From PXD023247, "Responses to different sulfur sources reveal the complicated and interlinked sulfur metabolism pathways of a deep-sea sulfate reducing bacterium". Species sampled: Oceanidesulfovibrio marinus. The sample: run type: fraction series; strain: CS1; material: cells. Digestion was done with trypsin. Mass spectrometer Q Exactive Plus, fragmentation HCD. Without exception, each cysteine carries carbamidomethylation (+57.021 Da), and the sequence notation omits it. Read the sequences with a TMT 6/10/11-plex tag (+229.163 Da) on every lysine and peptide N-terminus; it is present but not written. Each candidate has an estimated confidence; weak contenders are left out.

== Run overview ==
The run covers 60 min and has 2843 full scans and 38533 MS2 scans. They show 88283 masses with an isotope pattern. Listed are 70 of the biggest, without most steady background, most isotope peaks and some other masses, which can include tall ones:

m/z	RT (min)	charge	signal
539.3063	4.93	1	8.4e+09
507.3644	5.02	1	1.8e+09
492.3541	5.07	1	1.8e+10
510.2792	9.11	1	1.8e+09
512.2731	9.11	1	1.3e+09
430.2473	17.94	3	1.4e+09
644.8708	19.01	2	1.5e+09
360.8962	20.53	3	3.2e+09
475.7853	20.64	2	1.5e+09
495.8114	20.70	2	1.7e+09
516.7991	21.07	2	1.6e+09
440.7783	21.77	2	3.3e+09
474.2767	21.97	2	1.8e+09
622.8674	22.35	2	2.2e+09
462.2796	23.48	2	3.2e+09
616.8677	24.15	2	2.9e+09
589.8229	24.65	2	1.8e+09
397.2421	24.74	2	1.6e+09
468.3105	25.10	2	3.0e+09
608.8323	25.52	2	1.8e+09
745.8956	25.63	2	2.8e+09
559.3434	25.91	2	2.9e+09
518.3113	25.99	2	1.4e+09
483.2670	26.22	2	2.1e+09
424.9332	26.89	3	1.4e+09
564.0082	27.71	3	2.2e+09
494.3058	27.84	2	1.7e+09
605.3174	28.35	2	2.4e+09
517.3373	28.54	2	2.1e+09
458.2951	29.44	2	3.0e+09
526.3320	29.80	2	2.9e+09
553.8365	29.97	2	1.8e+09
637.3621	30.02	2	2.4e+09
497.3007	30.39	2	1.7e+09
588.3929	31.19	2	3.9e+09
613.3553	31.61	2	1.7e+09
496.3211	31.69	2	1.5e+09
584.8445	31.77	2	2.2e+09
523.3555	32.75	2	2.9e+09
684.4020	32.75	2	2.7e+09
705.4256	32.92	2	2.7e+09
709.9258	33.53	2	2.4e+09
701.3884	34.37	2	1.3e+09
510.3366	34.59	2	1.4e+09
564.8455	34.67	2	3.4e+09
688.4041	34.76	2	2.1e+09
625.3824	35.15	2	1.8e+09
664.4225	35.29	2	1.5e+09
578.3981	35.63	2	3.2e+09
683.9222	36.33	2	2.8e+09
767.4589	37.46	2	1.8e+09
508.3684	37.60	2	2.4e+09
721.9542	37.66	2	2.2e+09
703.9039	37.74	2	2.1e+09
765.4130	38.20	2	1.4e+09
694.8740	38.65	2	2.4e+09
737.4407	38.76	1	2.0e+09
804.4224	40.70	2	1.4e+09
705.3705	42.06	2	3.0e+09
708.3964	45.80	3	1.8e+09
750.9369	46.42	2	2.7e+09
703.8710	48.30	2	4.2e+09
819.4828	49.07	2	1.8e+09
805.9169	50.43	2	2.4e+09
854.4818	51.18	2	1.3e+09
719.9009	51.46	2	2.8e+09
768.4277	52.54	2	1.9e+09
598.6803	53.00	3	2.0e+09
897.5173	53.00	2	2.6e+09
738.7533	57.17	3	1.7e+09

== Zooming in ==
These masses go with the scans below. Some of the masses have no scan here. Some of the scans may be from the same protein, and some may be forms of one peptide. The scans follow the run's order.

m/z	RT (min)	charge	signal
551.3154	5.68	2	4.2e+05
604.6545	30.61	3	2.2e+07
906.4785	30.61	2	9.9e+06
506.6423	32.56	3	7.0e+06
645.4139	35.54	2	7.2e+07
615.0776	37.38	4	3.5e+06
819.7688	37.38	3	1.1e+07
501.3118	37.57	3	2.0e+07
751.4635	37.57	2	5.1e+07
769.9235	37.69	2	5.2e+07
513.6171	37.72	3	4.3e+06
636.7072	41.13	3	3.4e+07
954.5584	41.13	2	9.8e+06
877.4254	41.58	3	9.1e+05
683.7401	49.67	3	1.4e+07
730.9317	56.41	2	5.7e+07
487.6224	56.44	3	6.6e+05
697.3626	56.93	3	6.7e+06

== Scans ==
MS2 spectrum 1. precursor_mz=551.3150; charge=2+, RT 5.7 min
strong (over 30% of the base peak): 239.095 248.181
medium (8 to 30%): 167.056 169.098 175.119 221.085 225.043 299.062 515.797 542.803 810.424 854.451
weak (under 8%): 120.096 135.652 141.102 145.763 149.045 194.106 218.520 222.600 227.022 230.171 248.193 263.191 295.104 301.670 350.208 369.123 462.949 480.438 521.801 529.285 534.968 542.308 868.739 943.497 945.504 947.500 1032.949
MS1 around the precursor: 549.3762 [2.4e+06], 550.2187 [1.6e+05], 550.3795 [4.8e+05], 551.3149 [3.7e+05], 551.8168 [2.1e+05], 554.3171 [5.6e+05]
Sequences that fit: no peptide assigned

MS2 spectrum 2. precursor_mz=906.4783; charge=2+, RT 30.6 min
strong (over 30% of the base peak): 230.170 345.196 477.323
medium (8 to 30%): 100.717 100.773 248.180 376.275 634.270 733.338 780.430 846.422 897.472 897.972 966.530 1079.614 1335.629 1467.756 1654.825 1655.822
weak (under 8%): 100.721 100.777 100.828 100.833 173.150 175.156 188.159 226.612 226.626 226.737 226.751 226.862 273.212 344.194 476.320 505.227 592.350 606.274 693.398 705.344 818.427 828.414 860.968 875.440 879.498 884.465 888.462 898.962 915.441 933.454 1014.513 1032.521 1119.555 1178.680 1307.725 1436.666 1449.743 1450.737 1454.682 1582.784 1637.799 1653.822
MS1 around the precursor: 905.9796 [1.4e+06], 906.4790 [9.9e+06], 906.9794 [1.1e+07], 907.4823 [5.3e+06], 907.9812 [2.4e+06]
Sequences that fit:
1. N[+0.9840]CEVLSVSTDTK	99%
Source protein: Alkyl hydroperoxide reductase C (DQK91_12665, A0A6P1ZEE0)
Explained peaks: y1 = 376.275, y2 = 477.323, y3 = 592.350, y4 = 693.398, y5 = 780.430, y6 = 879.498, y7 = 966.530, y8 = 1079.614, y9 = 1178.680, y10 = 1307.725, y11 = 1467.756, b1 = 345.196, b2 = 505.227, b3 = 634.270, b4 = 733.338, b5 = 846.422, b6 = 933.454, b7 = 1032.521, b8 = 1119.555, b10 = 1335.629, b11 = 1436.666, y11-H2O = 1449.743, y11-NH3 = 1450.737, b5-H2O = 828.414, b6-H2O = 915.441, b7-H2O = 1014.513, a3 = 606.274, a4 = 705.344, a5 = 818.427, prec-H2O++ = 897.472, intact tag = 230.170, prec-H2O++ M+1 = 897.972

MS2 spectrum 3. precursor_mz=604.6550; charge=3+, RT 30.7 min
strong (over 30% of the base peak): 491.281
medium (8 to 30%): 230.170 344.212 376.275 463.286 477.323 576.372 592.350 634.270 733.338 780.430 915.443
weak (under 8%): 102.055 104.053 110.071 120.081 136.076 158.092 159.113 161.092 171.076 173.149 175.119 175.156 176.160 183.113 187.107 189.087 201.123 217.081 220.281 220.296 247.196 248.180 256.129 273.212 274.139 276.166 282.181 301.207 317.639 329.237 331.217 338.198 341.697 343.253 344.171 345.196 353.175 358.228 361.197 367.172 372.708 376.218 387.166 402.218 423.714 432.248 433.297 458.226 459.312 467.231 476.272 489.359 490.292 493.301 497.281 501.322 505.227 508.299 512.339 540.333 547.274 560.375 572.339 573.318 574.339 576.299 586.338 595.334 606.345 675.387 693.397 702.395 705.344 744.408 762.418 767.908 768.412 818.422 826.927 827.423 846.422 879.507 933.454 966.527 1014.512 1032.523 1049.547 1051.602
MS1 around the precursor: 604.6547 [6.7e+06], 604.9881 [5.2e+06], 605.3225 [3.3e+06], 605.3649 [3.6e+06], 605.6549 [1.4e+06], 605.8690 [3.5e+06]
The same neutral mass as scan 2, in a different charge state and at about the same time. The peaks in common include scan 2's b6, b7, y1, y2, y3, y4, y5 and y7.
Sequences that fit:
1. N[+0.9840]CEVLSVSTDTK	99%
Source protein: Alkyl hydroperoxide reductase C (DQK91_12665, A0A6P1ZEE0)
Explained peaks: y1 = 376.275, y2 = 477.323, y3 = 592.350, y4 = 693.397, y5 = 780.430, y7 = 966.527, b1 = 345.196, b2 = 505.227, b3 = 634.270, b4 = 733.338, b5 = 846.422, b6 = 933.454, b7 = 1032.523, y2-H2O = 459.312, y3-H2O = 574.339, y4-H2O = 675.387, y4-H2O++ = 338.198, y5-H2O = 762.418, b6-H2O = 915.443, b7-H2O = 1014.512, a4 = 705.344, a5 = 818.422, SVS-H2O internal = 256.129, SVS internal = 274.139, immonium E = 102.055, intact tag = 230.170

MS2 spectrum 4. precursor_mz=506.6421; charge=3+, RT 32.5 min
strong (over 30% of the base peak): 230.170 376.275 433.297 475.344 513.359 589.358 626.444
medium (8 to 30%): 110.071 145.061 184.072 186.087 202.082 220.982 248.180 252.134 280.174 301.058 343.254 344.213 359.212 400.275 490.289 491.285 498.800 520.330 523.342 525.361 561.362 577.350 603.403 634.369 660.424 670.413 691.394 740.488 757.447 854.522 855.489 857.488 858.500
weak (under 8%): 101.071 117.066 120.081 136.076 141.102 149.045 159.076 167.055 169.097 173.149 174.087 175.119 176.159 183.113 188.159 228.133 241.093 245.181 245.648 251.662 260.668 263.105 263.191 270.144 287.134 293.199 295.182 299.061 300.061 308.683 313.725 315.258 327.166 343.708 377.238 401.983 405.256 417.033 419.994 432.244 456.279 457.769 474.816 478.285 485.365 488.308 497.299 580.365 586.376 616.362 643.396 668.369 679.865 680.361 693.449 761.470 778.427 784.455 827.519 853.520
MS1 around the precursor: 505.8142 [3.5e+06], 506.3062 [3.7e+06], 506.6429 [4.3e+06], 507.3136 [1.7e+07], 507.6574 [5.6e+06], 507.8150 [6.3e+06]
Sequences that fit:
1. LM[+15.9949]VPATGQVK	50%
2. IM[+15.9949]VPATGQVK	50%
Leucine and isoleucine cannot be told apart here.
Source protein: Curli production assembly/transport component CsgG (E8L03_15730, A0ABX6NI27)
Explained peaks for the leading candidate: y1 = 376.275, y2 = 475.344, y3 = 603.403, y4 = 660.424, y5 = 761.470, b1 = 343.254, b2 = 490.289, b3 = 589.358, b5 = 757.447, b6 = 858.500, y3-NH3 = 586.376, y4-NH3 = 643.396, y7-H2O++ = 456.279, b3-CH4SO = 525.361, b5-CH4SO = 693.449, a1 = 315.258, a3 = 561.362, PAT-H2O internal = 252.134, PAT internal = 270.144, TGQ internal = 287.134, PATG internal = 327.166, immonium Q = 101.071, intact tag = 230.170
Probable second peptide in the scan: IGLINSGGGSGK, 3+, precursor 506.64. Ions: b2 = 400.275, y2 = 433.297, b3 = 513.359, y3 = 520.330, y4 = 577.350, b4 = 626.444, y5 = 634.369, y6 = 691.394, b5 = 740.488, y7 = 778.427, b6 = 827.519

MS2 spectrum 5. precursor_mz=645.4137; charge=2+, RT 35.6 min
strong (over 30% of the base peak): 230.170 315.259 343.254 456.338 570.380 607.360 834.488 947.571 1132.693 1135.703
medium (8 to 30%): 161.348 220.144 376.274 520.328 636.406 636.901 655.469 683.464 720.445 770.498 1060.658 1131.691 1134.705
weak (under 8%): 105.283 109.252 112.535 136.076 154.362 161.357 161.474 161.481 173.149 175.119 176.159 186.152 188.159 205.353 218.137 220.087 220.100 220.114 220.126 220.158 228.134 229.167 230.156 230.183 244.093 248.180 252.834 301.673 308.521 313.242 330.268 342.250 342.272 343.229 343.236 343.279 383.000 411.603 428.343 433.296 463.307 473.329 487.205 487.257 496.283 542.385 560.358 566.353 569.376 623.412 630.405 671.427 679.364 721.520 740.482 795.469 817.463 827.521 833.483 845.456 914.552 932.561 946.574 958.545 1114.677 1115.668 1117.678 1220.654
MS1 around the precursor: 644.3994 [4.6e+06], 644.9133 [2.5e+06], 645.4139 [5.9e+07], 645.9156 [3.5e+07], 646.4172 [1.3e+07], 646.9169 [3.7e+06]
Sequences that fit:
1. IINISGSK	99%
Source protein: Curli production assembly/transport component CsgG (E8L03_15730, A0ABX6NI27)
Explained peaks: y1 = 376.274, y2 = 463.307, y3 = 520.328, y4 = 607.360, y5 = 720.445, y6 = 834.488, y7 = 947.571, b1 = 343.254, b2 = 456.338, b3 = 570.380, b4 = 683.464, b5 = 770.498, b6 = 827.521, b7 = 914.552, y6-NH3 = 817.463, a1 = 315.259, a2 = 428.343, a3 = 542.385, a4 = 655.469, prec-H2O++ = 636.406, prec-NH3++ = 636.901, IN internal = 228.134, intact tag = 230.170

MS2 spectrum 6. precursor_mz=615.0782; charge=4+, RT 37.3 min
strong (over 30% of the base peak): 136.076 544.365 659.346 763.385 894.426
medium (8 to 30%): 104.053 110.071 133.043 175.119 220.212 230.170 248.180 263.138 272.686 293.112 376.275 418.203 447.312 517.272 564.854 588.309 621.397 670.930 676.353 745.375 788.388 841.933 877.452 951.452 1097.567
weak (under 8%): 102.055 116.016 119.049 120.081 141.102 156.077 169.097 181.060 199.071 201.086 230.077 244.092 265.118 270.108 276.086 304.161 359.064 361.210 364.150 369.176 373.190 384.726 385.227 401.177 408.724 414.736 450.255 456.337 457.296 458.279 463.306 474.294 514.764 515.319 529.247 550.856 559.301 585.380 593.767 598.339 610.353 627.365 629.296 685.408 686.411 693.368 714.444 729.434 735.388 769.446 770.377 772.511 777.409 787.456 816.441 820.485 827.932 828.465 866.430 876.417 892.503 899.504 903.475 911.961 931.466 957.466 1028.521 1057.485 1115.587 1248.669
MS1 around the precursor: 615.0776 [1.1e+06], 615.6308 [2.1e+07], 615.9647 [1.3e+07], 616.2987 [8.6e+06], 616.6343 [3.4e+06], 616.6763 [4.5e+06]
Sequences that fit:
1. LDASIYLQDHPAEACPAK	99%
Source protein: Alkyl hydroperoxide reductase C (DQK91_12665, A0A6P1ZEE0)
Explained peaks: y1 = 376.275, y2 = 447.312, y3 = 544.365, y3++ = 272.686, b2 = 458.279, b5 = 729.434, b6 = 892.503, b9 = 1248.669, b10++ = 693.368, b12++ = 777.409, b13++ = 841.933, b14++ = 877.452, b15++ = 957.466, b4-H2O = 598.339, PAEA internal = 369.176, immonium E = 102.055, immonium H = 110.071, immonium C(cam) = 133.043, immonium Y = 136.076, intact tag = 230.170
Probable second peptide in the scan: MLSDSMYEAAVNER, 3+, precursor 615.63. Ions: y1 = 175.119, y2 = 304.161, y3 = 418.203, b2 = 474.294, y4 = 517.272, y5 = 588.309, y6 = 659.346, b4 = 676.353, b5 = 763.385, y7 = 788.388, b6 = 894.426, y8 = 951.452, b7 = 1057.485

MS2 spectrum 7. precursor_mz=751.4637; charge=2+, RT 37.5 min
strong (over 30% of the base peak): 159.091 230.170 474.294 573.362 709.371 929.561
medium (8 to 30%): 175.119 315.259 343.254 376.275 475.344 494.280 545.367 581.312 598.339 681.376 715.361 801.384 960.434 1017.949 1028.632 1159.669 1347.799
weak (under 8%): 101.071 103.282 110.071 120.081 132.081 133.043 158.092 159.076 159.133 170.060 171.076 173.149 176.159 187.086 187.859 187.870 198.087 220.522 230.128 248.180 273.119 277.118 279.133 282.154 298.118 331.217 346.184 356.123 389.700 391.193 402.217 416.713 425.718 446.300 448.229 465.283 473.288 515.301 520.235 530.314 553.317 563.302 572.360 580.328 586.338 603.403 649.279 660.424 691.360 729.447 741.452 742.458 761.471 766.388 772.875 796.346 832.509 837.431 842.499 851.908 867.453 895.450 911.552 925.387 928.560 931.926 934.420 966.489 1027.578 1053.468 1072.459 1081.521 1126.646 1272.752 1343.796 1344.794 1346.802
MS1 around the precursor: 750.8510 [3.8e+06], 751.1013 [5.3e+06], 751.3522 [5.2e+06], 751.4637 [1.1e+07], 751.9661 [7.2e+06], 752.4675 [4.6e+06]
Sequences that fit:
1. LMVPATGQVK	50%
2. IMVPATGQVK	50%
Leucine and isoleucine cannot be told apart here.
Source protein: Curli production assembly/transport component CsgG (E8L03_15730, A0ABX6NI27)
Explained peaks for the leading candidate: y1 = 376.275, y2 = 475.344, y3 = 603.403, y4 = 660.424, y5 = 761.471, y6 = 832.509, y7 = 929.561, y7++ = 465.283, y8 = 1028.632, y9 = 1159.669, b1 = 343.254, b2 = 474.294, b3 = 573.362, b5 = 741.452, b6 = 842.499, b8 = 1027.578, b9 = 1126.646, y7-H2O = 911.552, a1 = 315.259, a2 = 446.300, a3 = 545.367, prec-H2O++ = 742.458, immonium Q = 101.071, intact tag = 230.170
Probable second peptide in the scan: TYSQWADGCTGDKFEFEETDR, 4+, precursor 750.85. Ions: y1 = 175.119, y3 = 391.193, b2 = 494.280, y4 = 520.235, b3 = 581.312, y5 = 649.279, b4 = 709.371, y6 = 796.346, b5 = 895.450, y7 = 925.387, b6 = 966.489, y8 = 1072.459, b7 = 1081.521

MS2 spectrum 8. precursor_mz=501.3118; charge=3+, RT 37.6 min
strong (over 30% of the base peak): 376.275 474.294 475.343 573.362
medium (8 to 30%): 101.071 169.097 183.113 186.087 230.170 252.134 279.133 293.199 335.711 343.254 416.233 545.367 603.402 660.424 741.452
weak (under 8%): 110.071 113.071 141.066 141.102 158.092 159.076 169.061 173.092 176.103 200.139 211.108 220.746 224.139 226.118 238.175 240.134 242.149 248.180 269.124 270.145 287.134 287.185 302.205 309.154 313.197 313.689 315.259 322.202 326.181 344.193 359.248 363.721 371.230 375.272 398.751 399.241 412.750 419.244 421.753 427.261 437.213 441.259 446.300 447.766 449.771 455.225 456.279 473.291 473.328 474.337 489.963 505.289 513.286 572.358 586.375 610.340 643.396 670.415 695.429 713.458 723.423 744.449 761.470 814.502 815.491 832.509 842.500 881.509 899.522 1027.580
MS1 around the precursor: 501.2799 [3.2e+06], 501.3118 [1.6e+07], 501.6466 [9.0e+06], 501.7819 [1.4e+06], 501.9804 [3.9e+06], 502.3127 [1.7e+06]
Sequences that fit:
1. LMVPATGQVK	50%
2. IMVPATGQVK	50%
Leucine and isoleucine cannot be told apart here.
Source protein: Curli production assembly/transport component CsgG (E8L03_15730, A0ABX6NI27)
Explained peaks for the leading candidate: y1 = 376.275, y2 = 475.343, y2++ = 238.175, y3 = 603.402, y3++ = 302.205, y4 = 660.424, y5 = 761.470, y6 = 832.509, b1 = 343.254, b2 = 474.294, b3 = 573.362, b4 = 670.415, b5 = 741.452, b6 = 842.500, b7 = 899.522, b8 = 1027.580, y1-NH3 = 359.248, y3-NH3 = 586.375, y4-NH3 = 643.396, y4-NH3++ = 322.202, y5-NH3 = 744.449, y6-H2O = 814.502, b2-H2O = 456.279, b7-H2O = 881.509, a1 = 315.259, a2 = 446.300, a3 = 545.367, a5 = 713.458, TG-H2O internal = 141.066, PA-CO internal = 141.102, GQ-CO internal = 158.092, TG internal = 159.076, PA internal = 169.097, AT internal = 173.092, GQ internal = 186.087, PAT-H2O internal = 252.134, TGQ-H2O internal = 269.124, PAT internal = 270.145, TGQ internal = 287.134, PATGQ internal = 455.225, immonium Q = 101.071, intact tag = 230.170

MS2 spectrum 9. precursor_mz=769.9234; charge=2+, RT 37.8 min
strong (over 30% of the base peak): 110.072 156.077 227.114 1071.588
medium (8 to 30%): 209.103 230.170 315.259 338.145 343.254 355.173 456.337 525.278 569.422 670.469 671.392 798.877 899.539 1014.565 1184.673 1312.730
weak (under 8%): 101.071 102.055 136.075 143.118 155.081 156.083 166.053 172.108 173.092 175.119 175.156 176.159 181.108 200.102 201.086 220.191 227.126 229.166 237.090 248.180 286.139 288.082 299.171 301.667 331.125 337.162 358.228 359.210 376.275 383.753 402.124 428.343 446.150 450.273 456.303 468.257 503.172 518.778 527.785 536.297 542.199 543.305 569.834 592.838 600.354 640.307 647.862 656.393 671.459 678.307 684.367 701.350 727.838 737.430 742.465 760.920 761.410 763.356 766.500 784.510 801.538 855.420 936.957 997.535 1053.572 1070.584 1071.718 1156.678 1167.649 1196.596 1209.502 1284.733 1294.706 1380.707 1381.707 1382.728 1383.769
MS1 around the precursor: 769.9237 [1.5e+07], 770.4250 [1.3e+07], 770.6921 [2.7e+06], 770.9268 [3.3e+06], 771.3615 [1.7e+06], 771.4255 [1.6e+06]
Sequences that fit:
1. ILLTNDDGIQAH	99%
Source protein: 5'-nucleotidase SurE (surE, A0ABX6NFR0)
Explained peaks: y1 = 156.077, y2 = 227.114, y3 = 355.173, y4 = 468.257, y5 = 525.278, y6 = 640.307, y11 = 1196.596, b1 = 343.254, b2 = 456.337, b3 = 569.422, b4 = 670.469, b5 = 784.510, b6 = 899.539, b7 = 1014.565, b8 = 1071.588, b9 = 1184.673, b10 = 1312.730, b11 = 1383.769, y2-H2O = 209.103, y3-H2O = 337.162, y3-NH3 = 338.145, b5-H2O = 766.500, b7-NH3 = 997.535, b8-H2O = 1053.572, b9-NH3 = 1167.649, a1 = 315.259, a2 = 428.343, a9 = 1156.678, a10 = 1284.733, prec-H2O++ = 760.920, prec-NH3++ = 761.410, QA-CO internal = 172.108, QA internal = 200.102, DGI internal = 286.139, DDG internal = 288.082, GIQ internal = 299.171, TND internal = 331.125, NDDG internal = 402.124, TNDD internal = 446.150, immonium Q = 101.071, immonium H = 110.072, intact tag = 230.170

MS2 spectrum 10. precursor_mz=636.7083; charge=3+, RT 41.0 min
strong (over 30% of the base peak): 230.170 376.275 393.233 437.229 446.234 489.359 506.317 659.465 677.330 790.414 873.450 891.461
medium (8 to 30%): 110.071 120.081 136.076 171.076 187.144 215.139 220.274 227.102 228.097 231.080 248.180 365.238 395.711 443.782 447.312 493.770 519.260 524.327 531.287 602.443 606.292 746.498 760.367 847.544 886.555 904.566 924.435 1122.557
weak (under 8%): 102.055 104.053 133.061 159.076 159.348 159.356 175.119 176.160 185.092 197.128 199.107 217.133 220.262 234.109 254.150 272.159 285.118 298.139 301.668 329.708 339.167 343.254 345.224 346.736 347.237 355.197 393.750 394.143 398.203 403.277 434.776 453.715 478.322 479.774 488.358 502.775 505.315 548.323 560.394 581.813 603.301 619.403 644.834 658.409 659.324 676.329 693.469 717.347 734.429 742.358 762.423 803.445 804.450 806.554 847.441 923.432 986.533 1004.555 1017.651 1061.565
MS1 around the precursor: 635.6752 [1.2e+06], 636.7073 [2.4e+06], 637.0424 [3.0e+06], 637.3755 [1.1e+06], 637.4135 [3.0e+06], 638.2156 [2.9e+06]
Sequences that fit:
1. SSDSAITIGTSGIIK	99%
Source protein: Curli production assembly/transport component CsgG (E8L03_15730, A0ABX6NI27)
Explained peaks: y1 = 376.275, y2 = 489.359, y3 = 602.443, y4 = 659.465, y5 = 746.498, y6 = 847.544, y7 = 904.566, y8 = 1017.651, b3 = 519.260, b4 = 606.292, b5 = 677.330, b6 = 790.414, b7 = 891.461, b9 = 1061.565, y5-NH3++ = 365.238, y7-H2O = 886.555, y7-H2O++ = 443.782, b5-H2O = 659.324, b7-H2O = 873.450, b8-H2O = 986.533, a6 = 762.423, SA internal = 159.076, IT-CO internal = 187.144, IT-H2O internal = 197.128, IT internal = 215.139, SAI-H2O internal = 254.150, SAI internal = 272.159, intact tag = 230.170

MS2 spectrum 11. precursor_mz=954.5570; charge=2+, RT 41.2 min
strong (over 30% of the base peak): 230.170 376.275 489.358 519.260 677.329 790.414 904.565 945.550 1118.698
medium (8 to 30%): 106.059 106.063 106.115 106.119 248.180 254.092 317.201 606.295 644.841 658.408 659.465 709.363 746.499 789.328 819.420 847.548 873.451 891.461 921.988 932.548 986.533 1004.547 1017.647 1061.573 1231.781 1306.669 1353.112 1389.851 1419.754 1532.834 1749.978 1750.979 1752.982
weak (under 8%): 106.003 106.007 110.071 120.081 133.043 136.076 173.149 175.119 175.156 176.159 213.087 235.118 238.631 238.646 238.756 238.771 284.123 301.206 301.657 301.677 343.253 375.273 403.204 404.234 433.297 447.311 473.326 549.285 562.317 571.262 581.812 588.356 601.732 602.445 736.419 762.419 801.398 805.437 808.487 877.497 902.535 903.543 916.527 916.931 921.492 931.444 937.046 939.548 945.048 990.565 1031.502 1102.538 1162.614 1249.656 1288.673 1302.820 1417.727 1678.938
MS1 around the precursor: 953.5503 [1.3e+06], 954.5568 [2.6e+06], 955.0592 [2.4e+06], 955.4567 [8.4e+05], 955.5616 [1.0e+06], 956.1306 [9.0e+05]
The same neutral mass as scan 10, in a different charge state and at about the same time. Recurring here: that scan's y1, y2, y3, y4, y5, y6, y7 and y8.
Sequences that fit:
1. SSDSAITIGTSGIIK	99%
Source protein: Curli production assembly/transport component CsgG (E8L03_15730, A0ABX6NI27)
Explained peaks: y1 = 376.275, y2 = 489.358, y3 = 602.445, y4 = 659.465, y5 = 746.499, y6 = 847.548, y7 = 904.565, y8 = 1017.647, y9 = 1118.698, y10 = 1231.781, y11 = 1302.820, y12 = 1389.851, b1 = 317.201, b2 = 404.234, b3 = 519.260, b4 = 606.295, b5 = 677.329, b6 = 790.414, b7 = 891.461, b8 = 1004.547, b9 = 1061.573, b10 = 1162.614, b11 = 1249.656, b12 = 1306.669, b13 = 1419.754, b14 = 1532.834, b7-H2O = 873.451, b8-H2O = 986.533, a6 = 762.419, prec-H2O++ = 945.550, intact tag = 230.170

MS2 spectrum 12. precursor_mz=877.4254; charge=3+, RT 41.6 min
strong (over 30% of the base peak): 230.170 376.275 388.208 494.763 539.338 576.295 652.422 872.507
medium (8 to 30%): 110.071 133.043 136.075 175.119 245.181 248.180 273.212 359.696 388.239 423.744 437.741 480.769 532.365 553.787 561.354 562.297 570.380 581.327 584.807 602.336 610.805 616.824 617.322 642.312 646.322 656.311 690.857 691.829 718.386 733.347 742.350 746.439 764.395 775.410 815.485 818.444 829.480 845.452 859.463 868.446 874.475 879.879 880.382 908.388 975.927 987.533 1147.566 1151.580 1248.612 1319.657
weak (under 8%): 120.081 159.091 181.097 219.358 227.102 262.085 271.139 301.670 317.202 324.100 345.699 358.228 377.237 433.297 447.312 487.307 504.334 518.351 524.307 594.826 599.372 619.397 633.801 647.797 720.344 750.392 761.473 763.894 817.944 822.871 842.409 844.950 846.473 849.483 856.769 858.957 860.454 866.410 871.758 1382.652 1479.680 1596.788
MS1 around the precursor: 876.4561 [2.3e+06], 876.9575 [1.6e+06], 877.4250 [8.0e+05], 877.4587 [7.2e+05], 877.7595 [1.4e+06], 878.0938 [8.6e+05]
Sequences that fit:
1. FFGHGVNYCATCDGYLYK	99%
Source protein: Thioredoxin reductase (DQK91_04785, A0A6P1ZNS9)
Explained peaks: y1 = 376.275, y2 = 539.338, y3 = 652.422, y4 = 815.485, y5 = 872.507, y6 = 987.533, y7 = 1147.566, y8 = 1248.612, y9 = 1319.657, y10 = 1479.680, b1 = 377.237, b2 = 524.307, b3 = 581.327, b4 = 718.386, b4++ = 359.696, b5 = 775.410, b5++ = 388.208, b6 = 874.475, b6++ = 437.741, b7++ = 494.763, b8 = 1151.580, b8++ = 576.295, b9++ = 656.311, b10 = 1382.652, b10++ = 691.829, b11++ = 742.350, b13++ = 879.879, b14++ = 908.388, b9-NH3++ = 647.797, b11-H2O++ = 733.347, TC internal = 262.085, GVN internal = 271.139, YC internal = 324.100, immonium H = 110.071, immonium F = 120.081, immonium C(cam) = 133.043, immonium Y = 136.075, intact tag = 230.170, b13++ M+1 = 880.382

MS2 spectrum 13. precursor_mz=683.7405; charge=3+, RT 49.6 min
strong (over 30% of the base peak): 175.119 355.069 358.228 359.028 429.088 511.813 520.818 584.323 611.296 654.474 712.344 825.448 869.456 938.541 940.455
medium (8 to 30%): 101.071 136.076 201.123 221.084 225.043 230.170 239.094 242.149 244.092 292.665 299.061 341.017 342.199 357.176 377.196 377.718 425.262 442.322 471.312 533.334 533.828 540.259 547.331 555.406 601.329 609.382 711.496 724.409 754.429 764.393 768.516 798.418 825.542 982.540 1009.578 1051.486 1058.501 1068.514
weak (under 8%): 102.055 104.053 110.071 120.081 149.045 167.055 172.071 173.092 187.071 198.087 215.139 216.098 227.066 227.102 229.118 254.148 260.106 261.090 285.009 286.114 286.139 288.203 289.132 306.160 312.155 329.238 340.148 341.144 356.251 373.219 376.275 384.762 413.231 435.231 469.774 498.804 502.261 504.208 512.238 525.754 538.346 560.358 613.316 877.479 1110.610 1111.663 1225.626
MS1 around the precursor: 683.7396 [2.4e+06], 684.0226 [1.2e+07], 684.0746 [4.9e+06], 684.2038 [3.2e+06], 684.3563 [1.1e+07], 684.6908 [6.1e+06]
Sequences that fit:
1. VIIVGGGNTALTDALHLR	99%
Source protein: Thioredoxin reductase (DQK91_04785, A0A6P1ZNS9)
Explained peaks: y1 = 175.119, y2 = 288.203, y3 = 425.262, y4 = 538.346, y5 = 609.382, y6 = 724.409, y7++ = 413.231, y8 = 938.541, y8++ = 469.774, y9 = 1009.578, b1 = 329.238, b2 = 442.322, b3 = 555.406, b4 = 654.474, b5 = 711.496, b6 = 768.516, b7 = 825.542, b10 = 1111.663, GGG internal = 172.071, GGGN internal = 286.114, immonium H = 110.071, intact tag = 230.170
Probable second peptide in the scan: QIPDDMELIYVETPR, 3+, precursor 683.36. Ions: y3 = 373.219, b2 = 471.312, y4 = 502.261, y5 = 601.329, y6 = 764.393, b5 = 798.418, y7 = 877.479, b7 = 1058.501

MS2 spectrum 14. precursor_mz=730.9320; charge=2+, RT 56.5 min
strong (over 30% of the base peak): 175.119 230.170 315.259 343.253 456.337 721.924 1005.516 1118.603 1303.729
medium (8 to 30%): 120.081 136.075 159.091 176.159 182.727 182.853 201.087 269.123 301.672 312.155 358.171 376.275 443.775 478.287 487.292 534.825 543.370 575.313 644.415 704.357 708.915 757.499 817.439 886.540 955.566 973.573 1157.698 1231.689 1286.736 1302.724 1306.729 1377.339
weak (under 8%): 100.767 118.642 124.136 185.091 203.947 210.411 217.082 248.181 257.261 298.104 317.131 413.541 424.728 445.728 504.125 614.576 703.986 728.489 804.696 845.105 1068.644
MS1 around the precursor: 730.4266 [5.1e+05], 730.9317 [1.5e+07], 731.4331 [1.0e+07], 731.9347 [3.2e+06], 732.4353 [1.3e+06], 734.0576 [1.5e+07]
Sequences that fit:
1. LLSTLESLAER	99%
Source protein: Tetratricopeptide repeat protein (E8L03_04460, A0ABX6NC98)
Explained peaks: y1 = 175.119, y5 = 575.313, y6 = 704.357, y7 = 817.439, y9 = 1005.516, y10 = 1118.603, b1 = 343.253, b2 = 456.337, b3 = 543.370, b4 = 644.415, b5 = 757.499, b6 = 886.540, b7 = 973.573, b9 = 1157.698, b10 = 1286.736, y3-NH3 = 358.171, b7-H2O = 955.566, b8-H2O = 1068.644, a1 = 315.259, prec-H2O++ = 721.924, AE internal = 201.087, ES internal = 217.082, intact tag = 230.170

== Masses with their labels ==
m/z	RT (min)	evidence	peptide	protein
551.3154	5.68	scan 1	no label	-
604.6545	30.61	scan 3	N[+0.9840]CEVLSVSTDTK	Alkyl hydroperoxide reductase C (A0A6P1ZEE0)
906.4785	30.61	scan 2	N[+0.9840]CEVLSVSTDTK	Alkyl hydroperoxide reductase C (A0A6P1ZEE0)
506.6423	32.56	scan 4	LM[+15.9949]VPATGQVK (I or L uncertain)	Curli production assembly/transport component CsgG (A0ABX6NI27)
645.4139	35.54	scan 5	IINISGSK	Curli production assembly/transport component CsgG (A0ABX6NI27)
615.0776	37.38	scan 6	LDASIYLQDHPAEACPAK	Alkyl hydroperoxide reductase C (A0A6P1ZEE0)
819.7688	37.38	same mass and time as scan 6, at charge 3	LDASIYLQDHPAEACPAK	Alkyl hydroperoxide reductase C (A0A6P1ZEE0)
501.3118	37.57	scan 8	LMVPATGQVK (I or L uncertain)	Curli production assembly/transport component CsgG (A0ABX6NI27)
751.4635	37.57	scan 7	LMVPATGQVK (I or L uncertain)	Curli production assembly/transport component CsgG (A0ABX6NI27)
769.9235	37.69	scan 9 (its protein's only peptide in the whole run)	ILLTNDDGIQAH	surE (rests on one peptide)
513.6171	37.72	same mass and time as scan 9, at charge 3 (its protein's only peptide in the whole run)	ILLTNDDGIQAH	surE (rests on one peptide)
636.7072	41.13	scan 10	SSDSAITIGTSGIIK	Curli production assembly/transport component CsgG (A0ABX6NI27)
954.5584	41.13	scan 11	SSDSAITIGTSGIIK	Curli production assembly/transport component CsgG (A0ABX6NI27)
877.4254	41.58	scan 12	FFGHGVNYCATCDGYLYK	Thioredoxin reductase (A0A6P1ZNS9)
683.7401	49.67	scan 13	VIIVGGGNTALTDALHLR	Thioredoxin reductase (A0A6P1ZNS9)
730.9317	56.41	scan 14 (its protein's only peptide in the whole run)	LLSTLESLAER	Tetratricopeptide repeat protein (A0ABX6NC98) (rests on one peptide)
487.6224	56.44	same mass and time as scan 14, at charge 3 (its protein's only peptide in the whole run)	LLSTLESLAER	Tetratricopeptide repeat protein (A0ABX6NC98) (rests on one peptide)
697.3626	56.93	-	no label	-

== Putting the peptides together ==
- Scans 2, 3 and 6: 2 peptides of Alkyl hydroperoxide reductase C (DQK91_12665, A0A6P1ZEE0). These scans cover residues 87-98 and 174-191 of its 214 residues.
- Scans 4, 5, 7, 8, 10 and 11: 3 peptides of Curli production assembly/transport component CsgG (E8L03_15730, A0ABX6NI27). These scans cover residues 95-109, 257-266 and 309-316 of its 424 residues.
- Scans 12 and 13: 2 peptides of Thioredoxin reductase (DQK91_04785, A0A6P1ZNS9). These scans cover residues 410-427 and 431-448 of its 598 residues.